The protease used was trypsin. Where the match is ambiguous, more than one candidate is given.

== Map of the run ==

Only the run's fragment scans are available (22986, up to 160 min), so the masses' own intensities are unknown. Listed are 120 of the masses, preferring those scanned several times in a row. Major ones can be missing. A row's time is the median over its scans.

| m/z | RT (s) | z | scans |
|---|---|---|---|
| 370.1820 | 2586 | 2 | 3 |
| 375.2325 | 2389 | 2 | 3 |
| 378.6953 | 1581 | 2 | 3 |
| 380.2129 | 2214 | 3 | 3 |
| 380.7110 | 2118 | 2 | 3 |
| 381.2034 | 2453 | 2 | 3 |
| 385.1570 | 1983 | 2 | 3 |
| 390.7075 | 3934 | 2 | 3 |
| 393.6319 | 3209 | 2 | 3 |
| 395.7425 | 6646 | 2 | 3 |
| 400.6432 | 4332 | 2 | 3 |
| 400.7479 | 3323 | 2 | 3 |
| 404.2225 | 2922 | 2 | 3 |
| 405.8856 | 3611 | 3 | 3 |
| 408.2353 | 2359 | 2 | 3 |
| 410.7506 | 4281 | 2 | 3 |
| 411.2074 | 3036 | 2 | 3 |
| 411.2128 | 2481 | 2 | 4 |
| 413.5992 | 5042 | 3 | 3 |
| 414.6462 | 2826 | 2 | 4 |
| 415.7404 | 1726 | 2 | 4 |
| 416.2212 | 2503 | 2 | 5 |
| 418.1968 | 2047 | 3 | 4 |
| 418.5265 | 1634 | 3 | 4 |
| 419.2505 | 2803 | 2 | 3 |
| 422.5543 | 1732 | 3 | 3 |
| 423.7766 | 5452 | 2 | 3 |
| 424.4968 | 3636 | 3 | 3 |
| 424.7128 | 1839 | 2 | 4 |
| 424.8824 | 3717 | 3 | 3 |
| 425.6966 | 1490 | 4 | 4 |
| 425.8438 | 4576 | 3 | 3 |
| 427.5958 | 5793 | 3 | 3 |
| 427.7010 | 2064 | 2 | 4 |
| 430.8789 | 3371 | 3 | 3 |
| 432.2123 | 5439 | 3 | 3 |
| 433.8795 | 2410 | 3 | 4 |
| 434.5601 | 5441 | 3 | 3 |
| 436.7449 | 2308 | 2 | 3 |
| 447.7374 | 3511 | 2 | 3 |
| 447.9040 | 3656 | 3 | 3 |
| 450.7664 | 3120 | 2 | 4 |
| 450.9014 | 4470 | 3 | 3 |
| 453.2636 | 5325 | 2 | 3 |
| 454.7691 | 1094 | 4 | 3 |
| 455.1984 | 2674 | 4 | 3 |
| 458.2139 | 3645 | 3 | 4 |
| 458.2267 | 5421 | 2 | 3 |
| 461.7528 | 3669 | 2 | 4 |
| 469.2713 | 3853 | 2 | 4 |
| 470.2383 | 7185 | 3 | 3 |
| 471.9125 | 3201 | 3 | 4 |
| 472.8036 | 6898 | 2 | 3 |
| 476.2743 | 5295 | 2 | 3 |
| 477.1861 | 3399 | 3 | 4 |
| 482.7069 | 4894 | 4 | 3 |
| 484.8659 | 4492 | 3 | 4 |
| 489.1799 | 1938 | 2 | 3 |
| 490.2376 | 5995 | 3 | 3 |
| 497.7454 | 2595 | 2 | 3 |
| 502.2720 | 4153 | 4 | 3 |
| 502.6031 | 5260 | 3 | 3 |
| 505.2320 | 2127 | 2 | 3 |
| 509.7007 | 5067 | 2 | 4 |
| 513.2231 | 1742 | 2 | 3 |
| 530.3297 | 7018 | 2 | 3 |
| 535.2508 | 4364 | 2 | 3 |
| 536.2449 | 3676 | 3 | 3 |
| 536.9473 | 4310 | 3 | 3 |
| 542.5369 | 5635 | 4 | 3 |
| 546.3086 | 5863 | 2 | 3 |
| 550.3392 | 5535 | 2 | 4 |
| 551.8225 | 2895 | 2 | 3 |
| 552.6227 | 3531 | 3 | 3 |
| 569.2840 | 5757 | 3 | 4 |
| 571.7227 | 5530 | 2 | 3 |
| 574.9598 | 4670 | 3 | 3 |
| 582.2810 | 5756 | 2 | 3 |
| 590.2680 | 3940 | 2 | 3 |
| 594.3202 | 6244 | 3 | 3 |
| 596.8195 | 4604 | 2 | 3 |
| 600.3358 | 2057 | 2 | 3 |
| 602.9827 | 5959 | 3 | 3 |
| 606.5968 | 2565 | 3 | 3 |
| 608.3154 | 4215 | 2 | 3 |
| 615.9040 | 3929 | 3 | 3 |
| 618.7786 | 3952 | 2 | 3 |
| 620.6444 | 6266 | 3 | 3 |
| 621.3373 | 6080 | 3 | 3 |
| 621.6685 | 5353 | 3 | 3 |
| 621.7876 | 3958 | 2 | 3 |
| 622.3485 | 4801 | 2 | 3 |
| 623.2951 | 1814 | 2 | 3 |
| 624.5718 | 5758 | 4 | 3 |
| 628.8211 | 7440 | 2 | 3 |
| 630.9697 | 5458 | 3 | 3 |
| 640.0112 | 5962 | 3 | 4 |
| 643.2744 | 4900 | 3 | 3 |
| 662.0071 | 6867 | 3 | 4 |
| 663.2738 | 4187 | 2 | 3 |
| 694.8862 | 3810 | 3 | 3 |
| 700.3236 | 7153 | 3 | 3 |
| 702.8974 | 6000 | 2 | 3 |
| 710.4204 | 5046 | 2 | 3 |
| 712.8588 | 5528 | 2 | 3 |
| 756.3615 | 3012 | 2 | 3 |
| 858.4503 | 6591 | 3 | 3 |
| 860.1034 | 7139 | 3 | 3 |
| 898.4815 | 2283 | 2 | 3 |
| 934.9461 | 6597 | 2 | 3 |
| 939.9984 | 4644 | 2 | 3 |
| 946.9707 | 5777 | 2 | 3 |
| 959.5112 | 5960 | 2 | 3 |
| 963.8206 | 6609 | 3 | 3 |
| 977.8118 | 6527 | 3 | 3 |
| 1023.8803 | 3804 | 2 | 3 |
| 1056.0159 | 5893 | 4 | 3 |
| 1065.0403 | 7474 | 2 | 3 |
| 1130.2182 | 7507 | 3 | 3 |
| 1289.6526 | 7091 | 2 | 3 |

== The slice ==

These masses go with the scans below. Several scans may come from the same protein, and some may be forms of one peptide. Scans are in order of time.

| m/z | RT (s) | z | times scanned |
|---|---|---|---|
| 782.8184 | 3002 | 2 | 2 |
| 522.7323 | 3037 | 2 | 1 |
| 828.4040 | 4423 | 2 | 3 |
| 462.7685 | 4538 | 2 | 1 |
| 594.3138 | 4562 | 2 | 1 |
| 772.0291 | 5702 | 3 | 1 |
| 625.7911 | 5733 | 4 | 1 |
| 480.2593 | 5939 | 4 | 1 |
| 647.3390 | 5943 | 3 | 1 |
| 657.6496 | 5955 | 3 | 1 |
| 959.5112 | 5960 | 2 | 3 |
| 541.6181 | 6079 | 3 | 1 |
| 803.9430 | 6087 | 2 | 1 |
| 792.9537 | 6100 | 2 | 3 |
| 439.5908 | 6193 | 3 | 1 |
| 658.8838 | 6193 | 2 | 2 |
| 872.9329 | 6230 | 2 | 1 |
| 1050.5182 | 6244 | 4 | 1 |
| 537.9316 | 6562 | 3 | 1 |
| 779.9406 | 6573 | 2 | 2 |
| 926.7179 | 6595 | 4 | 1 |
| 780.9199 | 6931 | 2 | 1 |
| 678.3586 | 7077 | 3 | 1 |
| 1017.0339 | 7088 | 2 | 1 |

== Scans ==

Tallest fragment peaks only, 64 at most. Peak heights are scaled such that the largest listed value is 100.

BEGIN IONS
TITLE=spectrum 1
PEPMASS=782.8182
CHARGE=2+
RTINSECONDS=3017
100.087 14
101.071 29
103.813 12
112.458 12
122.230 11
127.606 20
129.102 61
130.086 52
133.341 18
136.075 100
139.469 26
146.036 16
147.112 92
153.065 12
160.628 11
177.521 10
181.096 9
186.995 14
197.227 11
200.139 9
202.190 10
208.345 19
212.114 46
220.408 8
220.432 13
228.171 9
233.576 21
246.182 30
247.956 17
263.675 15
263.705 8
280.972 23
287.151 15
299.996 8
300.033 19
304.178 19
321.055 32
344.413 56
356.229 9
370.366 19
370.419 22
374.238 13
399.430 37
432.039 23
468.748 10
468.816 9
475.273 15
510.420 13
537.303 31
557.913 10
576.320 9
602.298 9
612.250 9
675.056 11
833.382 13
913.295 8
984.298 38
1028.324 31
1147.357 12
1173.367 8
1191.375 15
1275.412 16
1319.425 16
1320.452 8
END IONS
Labelled peaks: {"y1 +K": 147.112, "y2 +V": 246.182, "y3 +Q": 374.238, "y4 +Y": 537.303, "b2 +FR": 304.178, "b8": 913.295, "b9 +D": 1028.324, "b10 +Y": 1191.375, "b11 +Q": 1319.425, "y1-H2O": 129.102, "y1-NH3": 130.086, "y2-H2O": 228.171, "y3-H2O": 356.229, "y10-NH3": 1147.357, "b2-NH3": 287.151, "b10-H2O": 1173.367, "Imm-Q": 101.071, "Imm-Y": 136.075}
Sequence: FRPGTDEGDYQVK, carrying an iron(III) ion in place of three protons (+52.911 Da) at an undetermined site (fairly confident, 90%)

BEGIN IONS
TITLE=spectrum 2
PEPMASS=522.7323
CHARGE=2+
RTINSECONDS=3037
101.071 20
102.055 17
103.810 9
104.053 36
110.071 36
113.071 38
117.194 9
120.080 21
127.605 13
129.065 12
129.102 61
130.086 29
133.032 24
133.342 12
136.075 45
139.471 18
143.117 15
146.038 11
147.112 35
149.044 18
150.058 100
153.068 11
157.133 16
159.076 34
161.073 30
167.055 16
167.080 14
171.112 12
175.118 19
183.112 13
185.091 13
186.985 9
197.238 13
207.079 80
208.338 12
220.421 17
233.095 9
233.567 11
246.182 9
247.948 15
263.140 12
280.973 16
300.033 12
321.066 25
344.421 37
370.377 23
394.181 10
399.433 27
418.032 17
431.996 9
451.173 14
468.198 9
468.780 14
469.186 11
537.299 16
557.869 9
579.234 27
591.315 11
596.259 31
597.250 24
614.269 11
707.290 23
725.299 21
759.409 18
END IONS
Labelled peaks: {"y1 +M": 150.058, "y2 +G": 207.079, "b4": 469.186, "b5 +Q": 597.250, "b6 +Q": 725.299, "b4-H2O": 451.173, "b5-H2O": 579.234, "b6-H2O": 707.290, "a1": 102.055, "a2": 233.095, "internal-HQQ": 394.181, "internal-MAHQ": 468.198, "Imm-Q": 101.071, "Imm-M": 104.053, "Imm-H": 110.071}
Sequence: EMAHQQIGM (confident, 99%)

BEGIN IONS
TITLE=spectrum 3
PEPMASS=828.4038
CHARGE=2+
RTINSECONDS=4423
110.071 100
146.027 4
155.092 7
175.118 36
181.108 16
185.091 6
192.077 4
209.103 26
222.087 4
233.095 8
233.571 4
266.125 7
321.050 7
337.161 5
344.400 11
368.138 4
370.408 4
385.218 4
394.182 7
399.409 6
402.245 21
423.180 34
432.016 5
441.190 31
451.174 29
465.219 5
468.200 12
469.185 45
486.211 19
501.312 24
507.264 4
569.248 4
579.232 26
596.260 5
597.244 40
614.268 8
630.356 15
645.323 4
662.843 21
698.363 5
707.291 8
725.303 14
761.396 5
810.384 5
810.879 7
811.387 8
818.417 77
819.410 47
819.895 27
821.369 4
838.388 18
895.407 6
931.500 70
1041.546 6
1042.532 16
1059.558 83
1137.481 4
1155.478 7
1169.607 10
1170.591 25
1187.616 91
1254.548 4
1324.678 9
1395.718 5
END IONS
Against scan 2, the neutral mass is about 611.34 Da heavier. Recurring here: scan 2's b4, b5 and b6. Shifted by that mass: that scan's y1 to 761.396 (y6 here), y2 to 818.417 (y7 here).
Labelled peaks: {"y1 +R": 175.118, "y3 +LN": 402.245, "y4 +V": 501.312, "y5 +E": 630.356, "y6 +M": 761.396, "y7 +G": 818.417, "y8 +I": 931.500, "y9 +Q": 1059.558, "y10 +Q": 1187.616, "y11 +H": 1324.678, "y11 2+": 662.843, "y12 +A": 1395.718, "y12 2+": 698.363, "b4": 469.185, "b5 +Q": 597.244, "b6 +Q": 725.303, "b7 +I": 838.388, "b8 +G": 895.407, "b11 +MEV": 1254.548, "y3-NH3": 385.218, "y9-H2O": 1041.546, "y9-NH3": 1042.532, "y10-H2O": 1169.607, "y10-NH3": 1170.591, "b4-H2O": 451.174, "b5-H2O": 579.232, "b6-H2O": 707.291, "b10-H2O": 1137.481, "b10-H2O 2+": 569.248, "a2": 233.095, "a4": 441.190, "prec-NH3 2+": 819.895, "internal-AH-CO": 181.108, "internal-AH": 209.103, "internal-HQ": 266.125, "internal-AHQ": 337.161, "internal-HQQ": 394.182, "internal-AHQQ": 465.219, "internal-MAHQ": 468.200, "internal-HQQI": 507.264, "Imm-H": 110.071}
Sequence: EMAHQQIGMEVLNR (confident, 99%)

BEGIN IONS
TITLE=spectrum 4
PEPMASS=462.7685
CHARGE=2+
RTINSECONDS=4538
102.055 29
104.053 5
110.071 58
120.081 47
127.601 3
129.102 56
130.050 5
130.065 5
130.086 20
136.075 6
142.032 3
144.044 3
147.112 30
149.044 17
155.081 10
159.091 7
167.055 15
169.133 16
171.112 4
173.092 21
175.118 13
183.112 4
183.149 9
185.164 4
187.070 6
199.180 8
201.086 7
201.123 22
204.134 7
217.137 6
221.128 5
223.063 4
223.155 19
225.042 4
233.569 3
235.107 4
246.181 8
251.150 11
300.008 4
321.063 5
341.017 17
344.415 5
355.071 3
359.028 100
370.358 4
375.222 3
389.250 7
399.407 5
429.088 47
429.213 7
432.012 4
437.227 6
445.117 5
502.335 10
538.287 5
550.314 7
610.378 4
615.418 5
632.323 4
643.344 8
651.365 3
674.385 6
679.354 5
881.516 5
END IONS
Labelled peaks: {"y1 +K": 147.112, "y2 +V": 246.181, "y3 +E": 375.222, "y5 +WL": 674.385, "b2 +HL": 251.150, "b3 +W": 437.227, "b4 +L": 550.314, "b5 +E": 679.354, "y1-H2O": 129.102, "y1-NH3": 130.086, "a2": 223.155, "internal-WLE": 429.213, "Imm-E": 102.055, "Imm-H": 110.071, "Imm-W": 159.091}
Sequence: HLWLEVK (confident, 99%)

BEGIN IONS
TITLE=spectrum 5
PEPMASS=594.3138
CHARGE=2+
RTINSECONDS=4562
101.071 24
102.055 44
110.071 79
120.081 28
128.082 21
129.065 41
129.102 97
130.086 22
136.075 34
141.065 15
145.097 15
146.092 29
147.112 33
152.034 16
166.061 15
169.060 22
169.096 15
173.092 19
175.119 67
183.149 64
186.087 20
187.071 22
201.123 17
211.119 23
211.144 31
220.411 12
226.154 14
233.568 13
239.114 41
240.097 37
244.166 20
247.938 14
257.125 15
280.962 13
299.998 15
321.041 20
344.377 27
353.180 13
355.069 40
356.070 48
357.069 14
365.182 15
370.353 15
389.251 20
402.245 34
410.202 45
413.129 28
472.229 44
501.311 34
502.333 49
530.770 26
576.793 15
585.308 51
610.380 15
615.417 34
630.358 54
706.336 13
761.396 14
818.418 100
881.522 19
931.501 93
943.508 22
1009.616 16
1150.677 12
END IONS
Compared with scan 3, this peptide measures about 468.18 Da lighter. Recurring here: scan 3's y1, y3, y4, y5, y6, y7 and y8. Shifted by that mass: that scan's b6 to 257.125 (b2 here).
Labelled peaks: {"y1 +R": 175.119, "y3 +LN": 402.245, "y4 +V": 501.311, "y5 +E": 630.358, "y6 +M": 761.396, "y7 +G": 818.418, "y8 +I": 931.501, "b2 +QQ": 257.125, "b2-H2O": 239.114, "b2-NH3": 240.097, "b3-NH3": 353.180, "b4-NH3": 410.202, "a1": 101.071, "prec-H2O 2+": 585.308, "Imm-E": 102.055}
Sequence: QQIGMEVLNR (confident, 99%)

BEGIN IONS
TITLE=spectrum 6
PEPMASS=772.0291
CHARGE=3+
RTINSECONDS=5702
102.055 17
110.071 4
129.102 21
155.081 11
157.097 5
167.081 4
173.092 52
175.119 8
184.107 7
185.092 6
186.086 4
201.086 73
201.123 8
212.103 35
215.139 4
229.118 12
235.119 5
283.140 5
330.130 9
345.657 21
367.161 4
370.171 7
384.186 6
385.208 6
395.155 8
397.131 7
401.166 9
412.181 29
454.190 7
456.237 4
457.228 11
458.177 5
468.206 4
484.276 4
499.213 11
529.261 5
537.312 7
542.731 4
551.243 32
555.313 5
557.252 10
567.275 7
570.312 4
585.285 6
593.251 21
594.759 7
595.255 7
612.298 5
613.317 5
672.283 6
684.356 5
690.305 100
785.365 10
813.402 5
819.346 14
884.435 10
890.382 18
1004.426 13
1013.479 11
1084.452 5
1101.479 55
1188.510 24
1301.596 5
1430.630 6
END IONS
Labelled peaks: {"y1 +R": 175.119, "y2 +C[Cysteinyl]": 397.131, "y4 +PV": 593.251, "y5 +P": 690.305, "y5 2+": 345.657, "y6 +E": 819.346, "y7 +A": 890.382, "y8 +N": 1004.426, "y9 +P": 1101.479, "y9 2+": 551.243, "y10 +S": 1188.510, "y10 2+": 594.759, "y11 +I": 1301.596, "y12 +E": 1430.630, "b2 +AE": 201.086, "b3 +E": 330.130, "b4 +A": 401.166, "b6 +GV": 557.252, "b7 +D": 672.283, "b8 +L": 785.365, "b9 +V": 884.435, "b10 +E": 1013.479, "y9-NH3": 1084.452, "y9-NH3 2+": 542.731, "a2": 173.092, "a6": 529.261, "internal-GV-CO": 129.102, "internal-GV": 157.097, "internal-SP-H2O": 167.081, "internal-PN-CO": 184.107, "internal-SP": 185.092, "internal-NA": 186.086, "internal-IS": 201.123, "internal-PN": 212.103, "internal-DL": 229.118, "internal-PNA": 283.140, "internal-SPNA": 370.171, "internal-GVDL": 385.208, "internal-PNAE": 412.181, "internal-DLVE": 457.228, "Imm-E": 102.055, "y10 2+ isotope": 595.255}
Sequence: AEEAGVDLVEISPNAEPPVC[Cysteinyl]R (fairly confident, 90%)

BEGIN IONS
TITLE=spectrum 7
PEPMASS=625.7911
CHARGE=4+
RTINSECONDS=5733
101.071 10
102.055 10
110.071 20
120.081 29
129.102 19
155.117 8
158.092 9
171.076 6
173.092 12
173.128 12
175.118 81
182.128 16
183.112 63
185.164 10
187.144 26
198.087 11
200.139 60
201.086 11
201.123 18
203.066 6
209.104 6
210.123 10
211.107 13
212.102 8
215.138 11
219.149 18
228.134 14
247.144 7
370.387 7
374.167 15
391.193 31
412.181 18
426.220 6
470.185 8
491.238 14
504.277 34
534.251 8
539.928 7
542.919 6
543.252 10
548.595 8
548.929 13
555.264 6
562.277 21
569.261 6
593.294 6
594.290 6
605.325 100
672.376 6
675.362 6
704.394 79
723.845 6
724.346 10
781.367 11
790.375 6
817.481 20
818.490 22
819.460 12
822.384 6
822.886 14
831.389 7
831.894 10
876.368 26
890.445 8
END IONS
Labelled peaks: no ion series assigned
Sequence: unidentified

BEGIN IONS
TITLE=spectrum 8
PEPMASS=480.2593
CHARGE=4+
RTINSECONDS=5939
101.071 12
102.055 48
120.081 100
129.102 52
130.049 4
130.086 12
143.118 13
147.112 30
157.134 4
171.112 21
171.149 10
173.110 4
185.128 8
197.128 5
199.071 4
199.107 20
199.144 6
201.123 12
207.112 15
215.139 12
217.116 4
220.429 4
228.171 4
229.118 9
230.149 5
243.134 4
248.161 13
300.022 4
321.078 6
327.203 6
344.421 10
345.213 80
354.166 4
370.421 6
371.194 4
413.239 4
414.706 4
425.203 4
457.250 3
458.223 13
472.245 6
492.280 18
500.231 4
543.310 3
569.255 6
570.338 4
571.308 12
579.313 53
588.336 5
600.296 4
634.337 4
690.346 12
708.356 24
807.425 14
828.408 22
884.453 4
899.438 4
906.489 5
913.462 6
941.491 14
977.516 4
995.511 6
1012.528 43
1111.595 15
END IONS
Labelled peaks: {"y1 +K": 147.112, "y2 +T": 248.161, "y3 +P": 345.213, "y3 2+": 173.110, "y4 +F": 492.280, "y5 +S": 579.313, "y6 +E": 708.356, "y7 +V": 807.425, "y8 +V": 906.489, "b2 +VK": 228.171, "b4 +DD": 458.223, "b5 +L": 571.308, "b7 +QE": 828.408, "b7 2+": 414.706, "b8 +L": 941.491, "b9 +A": 1012.528, "b10 +V": 1111.595, "y1-H2O": 129.102, "y1-NH3": 130.086, "y2-H2O": 230.149, "y3-H2O": 327.203, "y6-H2O": 690.346, "b9-NH3": 995.511, "a5": 543.310, "internal-AV-CO": 143.118, "internal-LA-CO": 157.134, "internal-AV": 171.112, "internal-VV-CO": 171.149, "internal-LA": 185.128, "internal-PT": 199.107, "internal-VV": 199.144, "internal-DL-CO": 201.123, "internal-EL-CO": 215.139, "internal-DL": 229.118, "internal-EL": 243.134, "internal-LQE": 371.194, "internal-ELAV": 413.239, "Imm-Q": 101.071, "Imm-E": 102.055, "Imm-F": 120.081}
Sequence: VKDDLQELAVVESFPTK (confident, 99%)

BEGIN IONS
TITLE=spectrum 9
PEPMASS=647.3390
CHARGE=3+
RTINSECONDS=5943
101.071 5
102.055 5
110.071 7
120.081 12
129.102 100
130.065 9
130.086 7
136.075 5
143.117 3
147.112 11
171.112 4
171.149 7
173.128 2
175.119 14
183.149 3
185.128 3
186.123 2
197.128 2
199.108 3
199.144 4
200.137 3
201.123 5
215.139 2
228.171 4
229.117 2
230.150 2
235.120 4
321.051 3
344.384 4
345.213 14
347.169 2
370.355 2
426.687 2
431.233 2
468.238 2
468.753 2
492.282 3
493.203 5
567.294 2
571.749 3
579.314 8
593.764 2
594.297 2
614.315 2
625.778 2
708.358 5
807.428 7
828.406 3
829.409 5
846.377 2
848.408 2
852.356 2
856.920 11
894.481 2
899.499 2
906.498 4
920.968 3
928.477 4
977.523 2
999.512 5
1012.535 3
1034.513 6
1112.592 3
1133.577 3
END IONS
Labelled peaks: no ion series assigned
Sequence: no confident match

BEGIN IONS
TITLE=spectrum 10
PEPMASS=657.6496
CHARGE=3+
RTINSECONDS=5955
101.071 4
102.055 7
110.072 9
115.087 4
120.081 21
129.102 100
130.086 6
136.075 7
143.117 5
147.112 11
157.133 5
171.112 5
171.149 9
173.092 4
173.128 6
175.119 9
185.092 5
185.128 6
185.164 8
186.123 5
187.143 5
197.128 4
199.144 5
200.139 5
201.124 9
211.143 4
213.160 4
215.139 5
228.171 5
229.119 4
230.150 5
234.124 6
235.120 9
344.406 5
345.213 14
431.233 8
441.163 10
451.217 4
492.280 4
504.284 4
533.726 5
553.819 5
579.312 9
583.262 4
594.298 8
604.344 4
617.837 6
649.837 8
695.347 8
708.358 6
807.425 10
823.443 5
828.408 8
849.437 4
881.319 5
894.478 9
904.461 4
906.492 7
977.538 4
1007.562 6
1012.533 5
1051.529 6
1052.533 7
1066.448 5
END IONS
Compared with scan 8, the neutral mass is about 52.92 Da heavier. Recurring here: scan 8's b2, y1, y3, y4, y5, y6, y7 and y8. Moved by the same mass, divided by the ion's charge: scan 8's b7 to 881.319, b7 2+ to 441.163.
Labelled peaks: {"y1 +K": 147.112, "y3 +PT": 345.213, "y4 +F": 492.280, "y5 +S": 579.312, "y6 +E": 708.358, "y7 +V": 807.425, "y8 +V": 906.492, "y9 +A": 977.538, "b2 +VK": 228.171, "b7": 881.319, "b7 2+": 441.163, "y1-H2O": 129.102, "y1-NH3": 130.086, "y2-H2O": 230.150, "b2-NH3": 211.143, "Imm-Q": 101.071, "Imm-E": 102.055, "Imm-F": 120.081}
Sequence: VKDDLQELAVVESFPTK with an iron(III) ion in place of three protons (+52.911 Da) (unlocalised) (fairly confident, 90%)

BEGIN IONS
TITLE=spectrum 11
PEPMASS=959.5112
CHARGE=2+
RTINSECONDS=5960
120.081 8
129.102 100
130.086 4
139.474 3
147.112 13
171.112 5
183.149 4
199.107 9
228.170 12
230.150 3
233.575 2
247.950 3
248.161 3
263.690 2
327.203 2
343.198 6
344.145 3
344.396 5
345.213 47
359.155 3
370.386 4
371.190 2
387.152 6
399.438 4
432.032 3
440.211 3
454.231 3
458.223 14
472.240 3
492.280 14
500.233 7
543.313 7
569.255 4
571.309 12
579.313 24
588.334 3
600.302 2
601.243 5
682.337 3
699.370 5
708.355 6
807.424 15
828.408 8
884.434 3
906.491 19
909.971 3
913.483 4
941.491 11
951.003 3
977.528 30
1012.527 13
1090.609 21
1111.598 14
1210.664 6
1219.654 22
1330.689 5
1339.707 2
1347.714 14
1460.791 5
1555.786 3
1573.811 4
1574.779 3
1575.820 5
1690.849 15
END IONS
Same neutral mass as scan 8, in a different charge state and at about the same time. The peaks in common include that scan's y1, y2, y3, y4, y5, y6, y7 and y8.
Labelled peaks: {"y1 +K": 147.112, "y2 +T": 248.161, "y3 +P": 345.213, "y4 +F": 492.280, "y5 +S": 579.313, "y6 +E": 708.355, "y7 +V": 807.424, "y8 +V": 906.491, "y9 +A": 977.528, "y10 +L": 1090.609, "y11 +E": 1219.654, "y12 +Q": 1347.714, "y13 +L": 1460.791, "y14 +D": 1575.820, "y15 +D": 1690.849, "y16 2+ +K": 909.971, "b2 +VK": 228.170, "b3 +D": 343.198, "b4 +D": 458.223, "b5 +L": 571.309, "b6 +Q": 699.370, "b7 +E": 828.408, "b8 +L": 941.491, "b9 +A": 1012.527, "b10 +V": 1111.598, "b11 +V": 1210.664, "b12 +E": 1339.707, "b14 +SF": 1573.811, "y1-H2O": 129.102, "y1-NH3": 130.086, "y2-H2O": 230.150, "y3-H2O": 327.203, "y12-NH3": 1330.689, "b4-H2O": 440.211, "b6-NH3": 682.337, "b14-H2O": 1555.786, "a5": 543.313, "prec-NH3 2+": 951.003, "internal-AV": 171.112, "internal-PT": 199.107, "internal-DDL": 344.145, "internal-KDD": 359.155, "internal-LQE": 371.190, "internal-KDDL": 472.240, "Imm-F": 120.081}
Sequence: VKDDLQELAVVESFPTK (confident, 99%)

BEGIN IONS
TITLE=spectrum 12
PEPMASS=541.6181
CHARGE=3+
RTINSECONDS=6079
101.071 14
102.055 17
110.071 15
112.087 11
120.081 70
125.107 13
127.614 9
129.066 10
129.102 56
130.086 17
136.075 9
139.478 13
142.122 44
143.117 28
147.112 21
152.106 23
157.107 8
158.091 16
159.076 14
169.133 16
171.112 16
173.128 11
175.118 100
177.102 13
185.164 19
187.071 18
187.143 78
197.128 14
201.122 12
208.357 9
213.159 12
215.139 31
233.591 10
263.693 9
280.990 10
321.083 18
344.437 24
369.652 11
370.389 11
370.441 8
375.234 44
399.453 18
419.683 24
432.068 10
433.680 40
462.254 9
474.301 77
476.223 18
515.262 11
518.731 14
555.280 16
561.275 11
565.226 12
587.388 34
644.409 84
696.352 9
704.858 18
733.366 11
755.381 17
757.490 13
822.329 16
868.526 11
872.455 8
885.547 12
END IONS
Labelled peaks: {"y1 +R": 175.118, "y3 +SL": 375.234, "y4 +V": 474.301, "y5 +I": 587.388, "y6 +G": 644.409, "y7 +L": 757.490, "y8 +Q": 885.547, "y10 2+ +GE[Cation:Ca]": 555.280, "y13 2+ +GLE": 704.858, "y14 2+ +T": 755.381, "b2 +LT": 215.139, "y1-H2O": 157.107, "y1-NH3": 158.091, "y8-NH3": 868.526, "y13-NH3 2+": 696.352, "b2-H2O": 197.128, "a2": 187.143, "internal-GL-CO": 143.117, "internal-TG": 159.076, "internal-GL": 171.112, "internal-SL-CO": 173.128, "internal-IV-CO": 185.164, "internal-EG": 187.071, "internal-SL": 201.122, "internal-IV": 213.159, "Imm-Q": 101.071, "Imm-E": 102.055, "Imm-R-NH3": 112.087}
Sequence: LTGLEGEQLGIVSLR plus a calcium ion in place of two protons (+37.947 Da), site not determined (fairly confident, 90%)

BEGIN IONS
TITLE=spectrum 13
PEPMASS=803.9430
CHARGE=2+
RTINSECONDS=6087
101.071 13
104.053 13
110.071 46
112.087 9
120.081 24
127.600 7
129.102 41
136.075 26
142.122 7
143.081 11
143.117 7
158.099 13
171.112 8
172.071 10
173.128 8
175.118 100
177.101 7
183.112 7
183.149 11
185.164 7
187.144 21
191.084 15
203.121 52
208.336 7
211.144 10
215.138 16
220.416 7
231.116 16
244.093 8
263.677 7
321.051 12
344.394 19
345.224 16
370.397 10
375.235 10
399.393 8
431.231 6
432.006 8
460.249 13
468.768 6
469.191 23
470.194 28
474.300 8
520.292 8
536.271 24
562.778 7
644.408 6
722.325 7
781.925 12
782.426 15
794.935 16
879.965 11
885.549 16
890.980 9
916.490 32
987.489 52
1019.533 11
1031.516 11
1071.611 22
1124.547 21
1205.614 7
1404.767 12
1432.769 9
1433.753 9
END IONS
Relative to scan 12, the neutral mass is about 15.96 Da lighter. Shared peaks include that scan's b2, y1, y3, y4, y6 and y8.
Labelled peaks: {"y1 +R": 175.118, "y3 +SL": 375.235, "y4 +V": 474.300, "y6 +GI": 644.408, "y8 +QL": 885.549, "y10 +GE": 1071.611, "b2 +LT": 215.138, "b5 +GLE[Cation:Na]": 536.271, "b7 +GE": 722.325, "b14": 1432.769, "y11-NH3": 1205.614, "a2": 187.144, "a14": 1404.767, "prec-H2O 2+": 794.935, "Imm-Q": 101.071, "Imm-R-NH3": 112.087}
Sequence: LTGLEGEQLGIVSLR + a sodium ion in place of a proton (+21.982 Da) (site open) (fairly confident, 90%)

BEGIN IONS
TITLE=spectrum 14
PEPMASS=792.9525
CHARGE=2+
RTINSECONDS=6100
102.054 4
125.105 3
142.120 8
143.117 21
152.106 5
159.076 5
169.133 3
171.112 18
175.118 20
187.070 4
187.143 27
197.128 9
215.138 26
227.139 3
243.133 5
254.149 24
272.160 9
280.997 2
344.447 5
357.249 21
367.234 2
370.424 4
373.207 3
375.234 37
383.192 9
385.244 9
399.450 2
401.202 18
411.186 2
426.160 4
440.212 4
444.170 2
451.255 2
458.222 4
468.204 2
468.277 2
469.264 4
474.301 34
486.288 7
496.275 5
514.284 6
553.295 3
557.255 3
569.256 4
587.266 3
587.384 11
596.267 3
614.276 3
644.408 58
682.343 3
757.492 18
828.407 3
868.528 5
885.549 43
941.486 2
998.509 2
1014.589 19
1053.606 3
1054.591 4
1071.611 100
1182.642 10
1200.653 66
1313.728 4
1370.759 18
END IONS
Relative to scan 13, the neutral mass is about 21.98 Da lighter. Shared peaks include that scan's b2, y1, y3, y4, y6, y8 and y10. Shifted by that mass: scan 13's b5 to 514.284.
Labelled peaks: {"y1 +R": 175.118, "y3 +SL": 375.234, "y4 +V": 474.301, "y5 +I": 587.384, "y6 +G": 644.408, "y7 +L": 757.492, "y8 +Q": 885.549, "y9 +E": 1014.589, "y10 +G": 1071.611, "y11 +E": 1200.653, "y12 +L": 1313.728, "y13 +G": 1370.759, "b2 +LT": 215.138, "b3 +G": 272.160, "b4 +L": 385.244, "b5 +E": 514.284, "b8 +GEQ": 828.407, "b9 +L": 941.486, "b10 +G": 998.509, "y8-NH3": 868.528, "y10-H2O": 1053.606, "y10-NH3": 1054.591, "y11-H2O": 1182.642, "b2-H2O": 197.128, "b3-H2O": 254.149, "b4-H2O": 367.234, "b5-H2O": 496.275, "b6-H2O": 553.295, "b7-H2O": 682.343, "a2": 187.143, "a4": 357.249, "a5": 486.288, "internal-GL-CO": 143.117, "internal-TG": 159.076, "internal-GL": 171.112, "internal-EG": 187.070, "internal-LE": 243.133, "internal-TGLE": 401.202, "internal-EGEQ": 444.170, "Imm-E": 102.054}
Sequence: LTGLEGEQLGIVSLR (confident, 99%)

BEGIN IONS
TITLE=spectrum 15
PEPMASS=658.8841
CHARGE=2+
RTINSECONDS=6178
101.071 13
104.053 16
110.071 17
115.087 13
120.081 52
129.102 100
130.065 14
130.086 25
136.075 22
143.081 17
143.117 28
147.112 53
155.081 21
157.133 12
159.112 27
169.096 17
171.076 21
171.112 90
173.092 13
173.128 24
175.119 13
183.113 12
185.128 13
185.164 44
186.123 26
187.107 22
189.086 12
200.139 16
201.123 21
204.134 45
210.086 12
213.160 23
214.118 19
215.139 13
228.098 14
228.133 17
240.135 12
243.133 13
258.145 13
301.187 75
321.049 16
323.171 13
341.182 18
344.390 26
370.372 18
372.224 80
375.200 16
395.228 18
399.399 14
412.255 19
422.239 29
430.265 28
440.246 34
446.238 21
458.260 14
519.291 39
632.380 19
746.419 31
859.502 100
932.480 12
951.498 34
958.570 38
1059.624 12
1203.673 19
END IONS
Labelled peaks: {"y1 +K": 147.112, "y2 +G": 204.134, "y3 +P": 301.187, "y4 +A": 372.224, "y5 +F": 519.291, "y6 +L": 632.380, "y7 +N": 746.419, "y8 +I": 859.502, "y9 +V": 958.570, "y10 +T": 1059.624, "y12 +GS": 1203.673, "b2 +LG": 171.112, "b3 +S": 258.145, "b5 +TV": 458.260, "y1-H2O": 129.102, "y1-NH3": 130.086, "y2-H2O": 186.123, "y2-NH3": 187.107, "b3-H2O": 240.135, "b4-H2O": 341.182, "b5-H2O": 440.246, "a2": 143.117, "a5": 430.265, "internal-PG": 155.081, "internal-AP": 169.096, "internal-ST-H2O": 171.076, "internal-TV-CO": 173.128, "internal-TV-H2O": 183.113, "internal-VI-CO": 185.164, "internal-ST": 189.086, "internal-IN-CO": 200.139, "internal-TV": 201.123, "internal-VI": 213.160, "internal-IN": 228.133, "internal-NLF": 375.200, "internal-NLFA": 446.238, "Imm-F": 120.081}
Sequence: LGSTVINLFAPGK (confident, 99%)

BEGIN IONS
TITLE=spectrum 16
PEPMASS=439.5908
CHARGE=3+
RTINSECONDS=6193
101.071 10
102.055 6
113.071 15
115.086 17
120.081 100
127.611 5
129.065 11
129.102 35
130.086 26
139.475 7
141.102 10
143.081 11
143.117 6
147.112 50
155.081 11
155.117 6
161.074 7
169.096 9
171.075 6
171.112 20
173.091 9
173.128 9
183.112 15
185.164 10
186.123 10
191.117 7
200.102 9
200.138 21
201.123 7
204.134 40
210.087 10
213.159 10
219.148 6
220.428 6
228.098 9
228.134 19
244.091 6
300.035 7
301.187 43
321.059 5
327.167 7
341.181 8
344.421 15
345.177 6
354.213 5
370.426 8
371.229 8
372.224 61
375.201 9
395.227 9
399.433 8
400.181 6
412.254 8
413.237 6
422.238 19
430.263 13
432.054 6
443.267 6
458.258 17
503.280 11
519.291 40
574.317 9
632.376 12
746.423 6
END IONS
Same neutral mass as scan 15, in a different charge state and at about the same time. The peaks in common include that scan's b5, y1, y2, y3, y4, y5, y6 and y7.
Labelled peaks: {"y1 +K": 147.112, "y2 +G": 204.134, "y3 +P": 301.187, "y4 +A": 372.224, "y5 +F": 519.291, "y6 +L": 632.376, "y7 +N": 746.423, "y8 2+ +I": 430.263, "b2 +LG": 171.112, "b5 +STV": 458.258, "y1-H2O": 129.102, "y1-NH3": 130.086, "y2-H2O": 186.123, "y4-H2O": 354.213, "b4-H2O": 341.181, "a2": 143.117, "internal-AP-CO": 141.102, "internal-PG": 155.081, "internal-AP": 169.096, "internal-TV-CO": 173.128, "internal-TV-H2O": 183.112, "internal-VI-CO": 185.164, "internal-IN-CO": 200.138, "internal-TV": 201.123, "internal-VI": 213.159, "internal-IN": 228.134, "internal-GSTV": 345.177, "internal-NLF": 375.201, "Imm-F": 120.081}
Sequence: LGSTVINLFAPGK (confident, 99%)

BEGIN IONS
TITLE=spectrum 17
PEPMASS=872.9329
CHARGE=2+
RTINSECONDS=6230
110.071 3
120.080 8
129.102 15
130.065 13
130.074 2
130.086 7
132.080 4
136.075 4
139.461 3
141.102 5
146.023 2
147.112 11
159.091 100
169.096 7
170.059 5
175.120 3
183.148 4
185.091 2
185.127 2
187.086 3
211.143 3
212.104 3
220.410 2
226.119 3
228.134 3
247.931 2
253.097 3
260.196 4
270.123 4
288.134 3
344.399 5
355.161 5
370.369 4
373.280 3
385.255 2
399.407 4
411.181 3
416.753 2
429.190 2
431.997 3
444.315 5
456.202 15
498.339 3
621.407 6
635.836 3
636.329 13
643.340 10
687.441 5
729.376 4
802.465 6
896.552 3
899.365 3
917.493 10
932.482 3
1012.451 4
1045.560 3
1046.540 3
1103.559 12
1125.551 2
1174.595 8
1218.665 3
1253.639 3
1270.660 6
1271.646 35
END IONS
Labelled peaks: {"y1 +K": 147.112, "y2 +L": 260.196, "y3 +L": 373.280, "y4 +A": 444.315, "y7 +GSV": 687.441, "y8 +D": 802.465, "y9 +N[Deamidated]": 917.493, "y10 +E": 1046.540, "y11 +G": 1103.559, "y12 +A": 1174.595, "y13 +P": 1271.646, "y13 2+": 636.329, "y14 2+ +W": 729.376, "b2 +WT": 288.134, "y1-H2O": 129.102, "y1-NH3": 130.086, "y13-H2O": 1253.639, "b2-H2O": 270.123, "b3-H2O": 456.202, "internal-PA-CO": 141.102, "internal-PA": 169.096, "internal-AL": 185.127, "internal-PAG": 226.119, "internal-PAGE": 355.161, "Imm-W": 159.091}
Sequence: WTWPAGEN[Deamidated]DGSVALLK (confident, 99%)

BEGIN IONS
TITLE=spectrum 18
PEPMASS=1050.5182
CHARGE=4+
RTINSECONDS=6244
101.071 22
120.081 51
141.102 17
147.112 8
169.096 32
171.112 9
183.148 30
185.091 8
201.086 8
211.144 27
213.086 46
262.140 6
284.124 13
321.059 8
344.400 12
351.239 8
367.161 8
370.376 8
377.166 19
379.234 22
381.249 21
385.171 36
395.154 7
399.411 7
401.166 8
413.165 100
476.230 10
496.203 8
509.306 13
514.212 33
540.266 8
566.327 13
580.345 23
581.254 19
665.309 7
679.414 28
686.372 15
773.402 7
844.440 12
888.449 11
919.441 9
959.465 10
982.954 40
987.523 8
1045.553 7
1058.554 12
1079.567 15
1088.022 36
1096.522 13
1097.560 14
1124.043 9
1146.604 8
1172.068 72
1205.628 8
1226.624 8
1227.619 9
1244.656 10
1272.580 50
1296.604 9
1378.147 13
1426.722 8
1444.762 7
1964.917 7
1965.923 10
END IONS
Labelled peaks: {"y1 +K": 147.112, "y2 +D": 262.140, "y3 +D": 377.166, "y4 +V": 476.230, "y6 +PL": 686.372, "y7 +S": 773.402, "y8 +A": 844.440, "y9 +D": 959.465, "y10 +H": 1096.522, "y12 +AE": 1296.604, "y18": 1964.917, "y18 2+": 982.954, "y20 2+ +PL": 1088.022, "y22 2+ +PA": 1172.068, "y26 2+": 1378.147, "b2 +IG": 171.112, "b5 +QPL": 509.306, "b6 +A": 580.345, "b7 +V": 679.414, "b12": 1244.656, "b14 +VT": 1444.762, "b11-H2O": 1079.567, "b12-NH3": 1227.619, "internal-PDA": 284.124, "internal-PAPL": 379.234, "internal-PLAV": 381.249, "internal-TPDA": 385.171, "internal-PDAE": 413.165, "internal-PAEEI": 540.266, "internal-PDAEPA": 581.254, "Imm-Q": 101.071, "Imm-F": 120.081, "y18 isotope": 1965.923}
Sequence: IGQPLAVSTETFVTPDAEPAPLPAEEIEAEHDASPLVDDK (fairly confident, 90%)

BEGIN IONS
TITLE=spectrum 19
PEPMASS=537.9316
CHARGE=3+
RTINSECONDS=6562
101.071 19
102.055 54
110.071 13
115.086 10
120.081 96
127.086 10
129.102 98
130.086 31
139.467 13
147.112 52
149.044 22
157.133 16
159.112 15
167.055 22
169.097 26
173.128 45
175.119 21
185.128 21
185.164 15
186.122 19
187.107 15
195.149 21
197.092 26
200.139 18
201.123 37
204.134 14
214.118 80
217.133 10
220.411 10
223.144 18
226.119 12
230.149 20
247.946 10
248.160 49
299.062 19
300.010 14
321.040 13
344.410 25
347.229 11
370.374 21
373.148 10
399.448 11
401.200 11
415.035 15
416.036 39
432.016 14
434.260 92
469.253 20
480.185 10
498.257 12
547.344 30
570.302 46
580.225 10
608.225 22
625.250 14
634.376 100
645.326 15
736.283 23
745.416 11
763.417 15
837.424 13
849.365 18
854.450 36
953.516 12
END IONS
Labelled peaks: {"y1 +K": 147.112, "y2 +T": 248.160, "y3 +V": 347.229, "y4 +S": 434.260, "y5 +L": 547.344, "y6 +S": 634.376, "y7 +E": 763.417, "b2 +VN": 214.118, "b5 +LVE[Cation:Fe]": 608.225, "b6 +Q": 736.283, "b7 +L": 849.365, "y1-H2O": 129.102, "y1-NH3": 130.086, "y2-H2O": 230.149, "b2-NH3": 197.092, "a2": 186.122, "a5": 580.225, "Imm-Q": 101.071, "Imm-E": 102.055}
Sequence: VNLVEQLESLSVTK plus an iron(III) ion in place of three protons (+52.911 Da), site not determined (fairly confident, 90%)

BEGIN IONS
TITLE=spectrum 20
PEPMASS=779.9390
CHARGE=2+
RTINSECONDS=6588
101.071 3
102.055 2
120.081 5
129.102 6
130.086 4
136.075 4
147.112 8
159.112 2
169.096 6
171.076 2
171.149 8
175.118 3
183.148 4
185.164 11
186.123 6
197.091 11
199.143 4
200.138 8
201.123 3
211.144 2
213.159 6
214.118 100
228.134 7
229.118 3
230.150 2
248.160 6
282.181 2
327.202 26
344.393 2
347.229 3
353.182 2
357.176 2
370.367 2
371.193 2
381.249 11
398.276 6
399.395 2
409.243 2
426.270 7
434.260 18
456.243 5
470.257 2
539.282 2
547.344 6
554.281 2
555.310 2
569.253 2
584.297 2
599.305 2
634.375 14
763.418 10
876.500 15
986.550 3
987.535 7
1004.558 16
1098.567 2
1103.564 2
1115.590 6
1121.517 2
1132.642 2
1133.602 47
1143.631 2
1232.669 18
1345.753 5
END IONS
Compared with scan 19, this peptide measures about 52.91 Da lighter. Shared peaks include scan 19's b2, y1, y2, y3, y4, y5, y6 and y7. Moved by the same mass: that scan's b5 to 555.310.
Labelled peaks: {"y1 +K": 147.112, "y2 +T": 248.160, "y3 +V": 347.229, "y4 +S": 434.260, "y5 +L": 547.344, "y6 +S": 634.375, "y7 +E": 763.418, "y8 +L": 876.500, "y9 +Q": 1004.558, "y10 +E": 1133.602, "y11 +V": 1232.669, "y12 +L": 1345.753, "b2 +VN": 214.118, "b3 +L": 327.202, "b4 +V": 426.270, "b5 +E": 555.310, "y1-H2O": 129.102, "y1-NH3": 130.086, "y2-H2O": 230.150, "y9-H2O": 986.550, "y9-NH3": 987.535, "y10-H2O": 1115.590, "b2-NH3": 197.091, "b4-NH3": 409.243, "a2": 186.123, "a4": 398.276, "internal-LV-CO": 185.164, "internal-NL-CO": 200.138, "internal-SL": 201.123, "internal-LV": 213.159, "internal-NL": 228.134, "internal-VE": 229.118, "internal-EQL-H2O": 353.182, "internal-VEQ": 357.176, "internal-EQL": 371.193, "internal-NLVE": 456.243, "internal-LVEQ": 470.257, "Imm-Q": 101.071, "Imm-E": 102.055}
Sequence: VNLVEQLESLSVTK (confident, 99%)

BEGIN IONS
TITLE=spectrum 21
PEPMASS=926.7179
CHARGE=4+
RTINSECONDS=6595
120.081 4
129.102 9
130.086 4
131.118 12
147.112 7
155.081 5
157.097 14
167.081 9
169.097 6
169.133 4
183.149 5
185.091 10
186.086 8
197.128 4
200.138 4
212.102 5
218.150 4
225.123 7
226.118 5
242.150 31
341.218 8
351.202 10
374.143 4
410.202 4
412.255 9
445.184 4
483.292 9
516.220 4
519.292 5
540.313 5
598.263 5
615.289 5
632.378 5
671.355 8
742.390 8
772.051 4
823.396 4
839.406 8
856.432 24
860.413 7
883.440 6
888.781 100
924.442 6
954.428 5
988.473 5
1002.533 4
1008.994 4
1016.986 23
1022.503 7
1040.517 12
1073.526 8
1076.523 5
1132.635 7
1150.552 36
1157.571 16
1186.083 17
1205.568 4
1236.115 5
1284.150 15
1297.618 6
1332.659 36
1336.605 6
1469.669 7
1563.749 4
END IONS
Labelled peaks: {"y7": 823.396, "y8 +M": 954.428, "y10 +PV": 1150.552, "y11 +F": 1297.618, "y13 +GD": 1469.669, "Imm-F": 120.081}
Sequence: EVM[Oxidation]EALVRHLWLEVKGVDLGDFPVMTFAEAER selected as M+1 (doubtful, 30%); else EVMEALVRHLW[Oxidation]LEVKGVDLGDFPVMTFAEAER selected as M+1 (doubtful, 15%)

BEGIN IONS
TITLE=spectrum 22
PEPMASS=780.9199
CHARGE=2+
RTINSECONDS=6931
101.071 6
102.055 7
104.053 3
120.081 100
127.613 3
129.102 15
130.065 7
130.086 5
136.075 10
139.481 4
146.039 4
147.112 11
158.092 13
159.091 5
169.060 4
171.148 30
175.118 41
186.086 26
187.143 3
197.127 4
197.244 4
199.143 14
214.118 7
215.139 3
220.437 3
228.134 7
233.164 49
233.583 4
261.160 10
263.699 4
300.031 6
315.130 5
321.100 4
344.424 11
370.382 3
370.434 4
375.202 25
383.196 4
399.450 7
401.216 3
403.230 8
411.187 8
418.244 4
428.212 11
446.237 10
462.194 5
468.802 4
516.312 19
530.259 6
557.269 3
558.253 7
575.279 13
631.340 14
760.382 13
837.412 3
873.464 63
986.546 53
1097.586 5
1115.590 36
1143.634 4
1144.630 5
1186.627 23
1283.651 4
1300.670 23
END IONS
Labelled peaks: {"y1 +R": 175.118, "y3 +LD": 403.230, "y4 +I": 516.312, "y5 +D": 631.340, "y6 +E": 760.382, "y7 +I": 873.464, "y8 +I": 986.546, "y9 +E": 1115.590, "y10 +A": 1186.627, "y11 +N": 1300.670, "b2 +FL": 261.160, "b3 +N": 375.202, "b4 +A": 446.237, "b5 +E": 575.279, "y1-NH3": 158.092, "y9-H2O": 1097.586, "y11-NH3": 1283.651, "b5-H2O": 557.269, "b5-NH3": 558.253, "a2": 233.164, "a4": 418.244, "internal-NA": 186.086, "internal-LN": 228.134, "internal-NAE": 315.130, "internal-LNAE": 428.212, "Imm-E": 102.055, "Imm-F": 120.081}
Sequence: FLNAEIIEDILDR (confident, 99%)

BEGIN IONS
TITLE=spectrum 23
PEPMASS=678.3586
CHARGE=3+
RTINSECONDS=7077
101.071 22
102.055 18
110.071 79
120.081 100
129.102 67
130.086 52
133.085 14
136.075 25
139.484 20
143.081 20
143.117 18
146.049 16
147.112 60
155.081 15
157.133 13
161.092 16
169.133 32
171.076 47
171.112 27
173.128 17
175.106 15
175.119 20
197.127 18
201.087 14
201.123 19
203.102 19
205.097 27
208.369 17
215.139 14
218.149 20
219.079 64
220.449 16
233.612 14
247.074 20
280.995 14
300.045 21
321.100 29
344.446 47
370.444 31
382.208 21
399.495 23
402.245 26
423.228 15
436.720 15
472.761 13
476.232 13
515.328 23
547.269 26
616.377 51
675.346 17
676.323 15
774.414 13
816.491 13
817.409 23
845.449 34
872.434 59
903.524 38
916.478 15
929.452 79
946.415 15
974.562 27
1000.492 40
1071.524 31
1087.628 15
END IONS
Labelled peaks: {"y1 +R": 175.119, "y3 +IN": 402.245, "y4 +I": 515.328, "y5 +T": 616.377, "y7 +SL": 816.491, "y8 +S": 903.524, "y9 +A": 974.562, "b2 +DM": 247.074, "b9": 946.415, "a2": 219.079, "Imm-E": 102.055}
Sequence: DMATGEIEVLASSLTIINR (confident, 99%)

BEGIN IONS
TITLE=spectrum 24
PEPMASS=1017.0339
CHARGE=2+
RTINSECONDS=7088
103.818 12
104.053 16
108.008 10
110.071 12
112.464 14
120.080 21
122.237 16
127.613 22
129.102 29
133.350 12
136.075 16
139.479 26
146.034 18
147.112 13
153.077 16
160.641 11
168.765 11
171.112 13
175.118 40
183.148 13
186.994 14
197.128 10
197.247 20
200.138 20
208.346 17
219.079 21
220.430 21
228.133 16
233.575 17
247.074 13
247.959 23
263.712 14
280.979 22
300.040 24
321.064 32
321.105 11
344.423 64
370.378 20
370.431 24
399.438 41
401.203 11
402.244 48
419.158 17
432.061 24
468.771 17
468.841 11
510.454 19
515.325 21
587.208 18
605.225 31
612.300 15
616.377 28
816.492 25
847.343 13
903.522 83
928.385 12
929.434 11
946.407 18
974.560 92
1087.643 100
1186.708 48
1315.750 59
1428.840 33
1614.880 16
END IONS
Same neutral mass as scan 23, in a different charge state and at about the same time. The peaks in common include scan 23's b9, y1, y3, y4, y5, y7, y8 and y9.
Labelled peaks: {"y1 +R": 175.118, "y3 +IN": 402.244, "y4 +I": 515.325, "y5 +T": 616.377, "y7 +SL": 816.492, "y8 +S": 903.522, "y9 +A": 974.560, "y10 +L": 1087.643, "y11 +V": 1186.708, "y12 +E": 1315.750, "y13 +I": 1428.840, "y15 +GE": 1614.880, "b2 +DM": 247.074, "b4 +AT": 419.158, "b6 +GE": 605.225, "b8 +IE": 847.343, "b9 +V": 946.407, "b6-H2O": 587.208, "a2": 219.079, "internal-IN-CO": 200.138, "internal-IN": 228.133, "internal-TGEI": 401.203, "Imm-M": 104.053}
Sequence: DMATGEIEVLASSLTIINR (confident, 99%)

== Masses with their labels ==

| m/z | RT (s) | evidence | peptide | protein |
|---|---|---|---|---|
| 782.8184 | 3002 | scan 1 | FRPGTDEGDYQVK, carrying an iron(III) ion in place of three protons (+52.911 Da) at an undetermined site | infC |
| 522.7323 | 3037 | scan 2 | EMAHQQIGM | infC |
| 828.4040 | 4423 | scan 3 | EMAHQQIGMEVLNR | infC |
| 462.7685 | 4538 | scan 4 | HLWLEVK | aspS |
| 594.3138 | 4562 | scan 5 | QQIGMEVLNR | infC |
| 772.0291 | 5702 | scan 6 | AEEAGVDLVEISPNAEPPVC[Cysteinyl]R | infC |
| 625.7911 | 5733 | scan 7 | unlabelled | - |
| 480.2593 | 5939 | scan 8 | VKDDLQELAVVESFPTK | infC |
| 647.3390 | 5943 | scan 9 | unlabelled | - |
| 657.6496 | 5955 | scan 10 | VKDDLQELAVVESFPTK + an iron(III) ion in place of three protons (+52.911 Da) (site open) | infC |
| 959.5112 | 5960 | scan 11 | VKDDLQELAVVESFPTK | infC |
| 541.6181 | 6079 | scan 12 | LTGLEGEQLGIVSLR plus a calcium ion in place of two protons (+37.947 Da), site not determined | infC |
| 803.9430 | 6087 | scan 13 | LTGLEGEQLGIVSLR with a sodium ion in place of a proton (+21.982 Da); the site is not settled | infC |
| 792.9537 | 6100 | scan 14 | LTGLEGEQLGIVSLR | infC |
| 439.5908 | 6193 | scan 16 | LGSTVINLFAPGK | psd |
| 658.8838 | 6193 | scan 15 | LGSTVINLFAPGK | psd |
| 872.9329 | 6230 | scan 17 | WTWPAGEN[Deamidated]DGSVALLK | psd |
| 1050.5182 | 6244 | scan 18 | IGQPLAVSTETFVTPDAEPAPLPAEEIEAEHDASPLVDDK | psd |
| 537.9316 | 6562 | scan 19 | VNLVEQLESLSVTK, carrying an iron(III) ion in place of three protons (+52.911 Da) at an undetermined site | psd |
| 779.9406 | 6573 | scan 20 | VNLVEQLESLSVTK | psd |
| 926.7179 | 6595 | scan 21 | EVM[Oxidation]EALVRHLWLEVKGVDLGDFPVMTFAEAER selected as M+1 (only a guess) | aspS, if the peptide is right |
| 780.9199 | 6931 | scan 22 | FLNAEIIEDILDR | aspS |
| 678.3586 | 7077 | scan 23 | DMATGEIEVLASSLTIINR | aspS |
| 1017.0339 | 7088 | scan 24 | DMATGEIEVLASSLTIINR | aspS |

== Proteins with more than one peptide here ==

- Scans 1, 2, 3, 5, 6, 8, 10, 11, 12, 13 and 14: 7 peptides of Translation initiation factor IF-3 (infC, P0A709, Escherichia coli). These scans cover residues 26-40, 46-66, 98-110 and 134-164 of its 180 residues.
- Scans 4, 22, 23 and 24: 3 peptides of Aspartate--tRNA ligase (aspS, P21889, Escherichia coli). These scans cover residues 86-104, 254-260 and 371-383 of its 590 residues. Scan 21 may belong here too.
- Scans 15, 16, 17, 18, 19 and 20: 4 peptides of Phosphatidylserine decarboxylase proenzyme (psd, P0A8K3, Escherichia coli). These scans cover residues 228-243 and 252-318 of its 322 residues.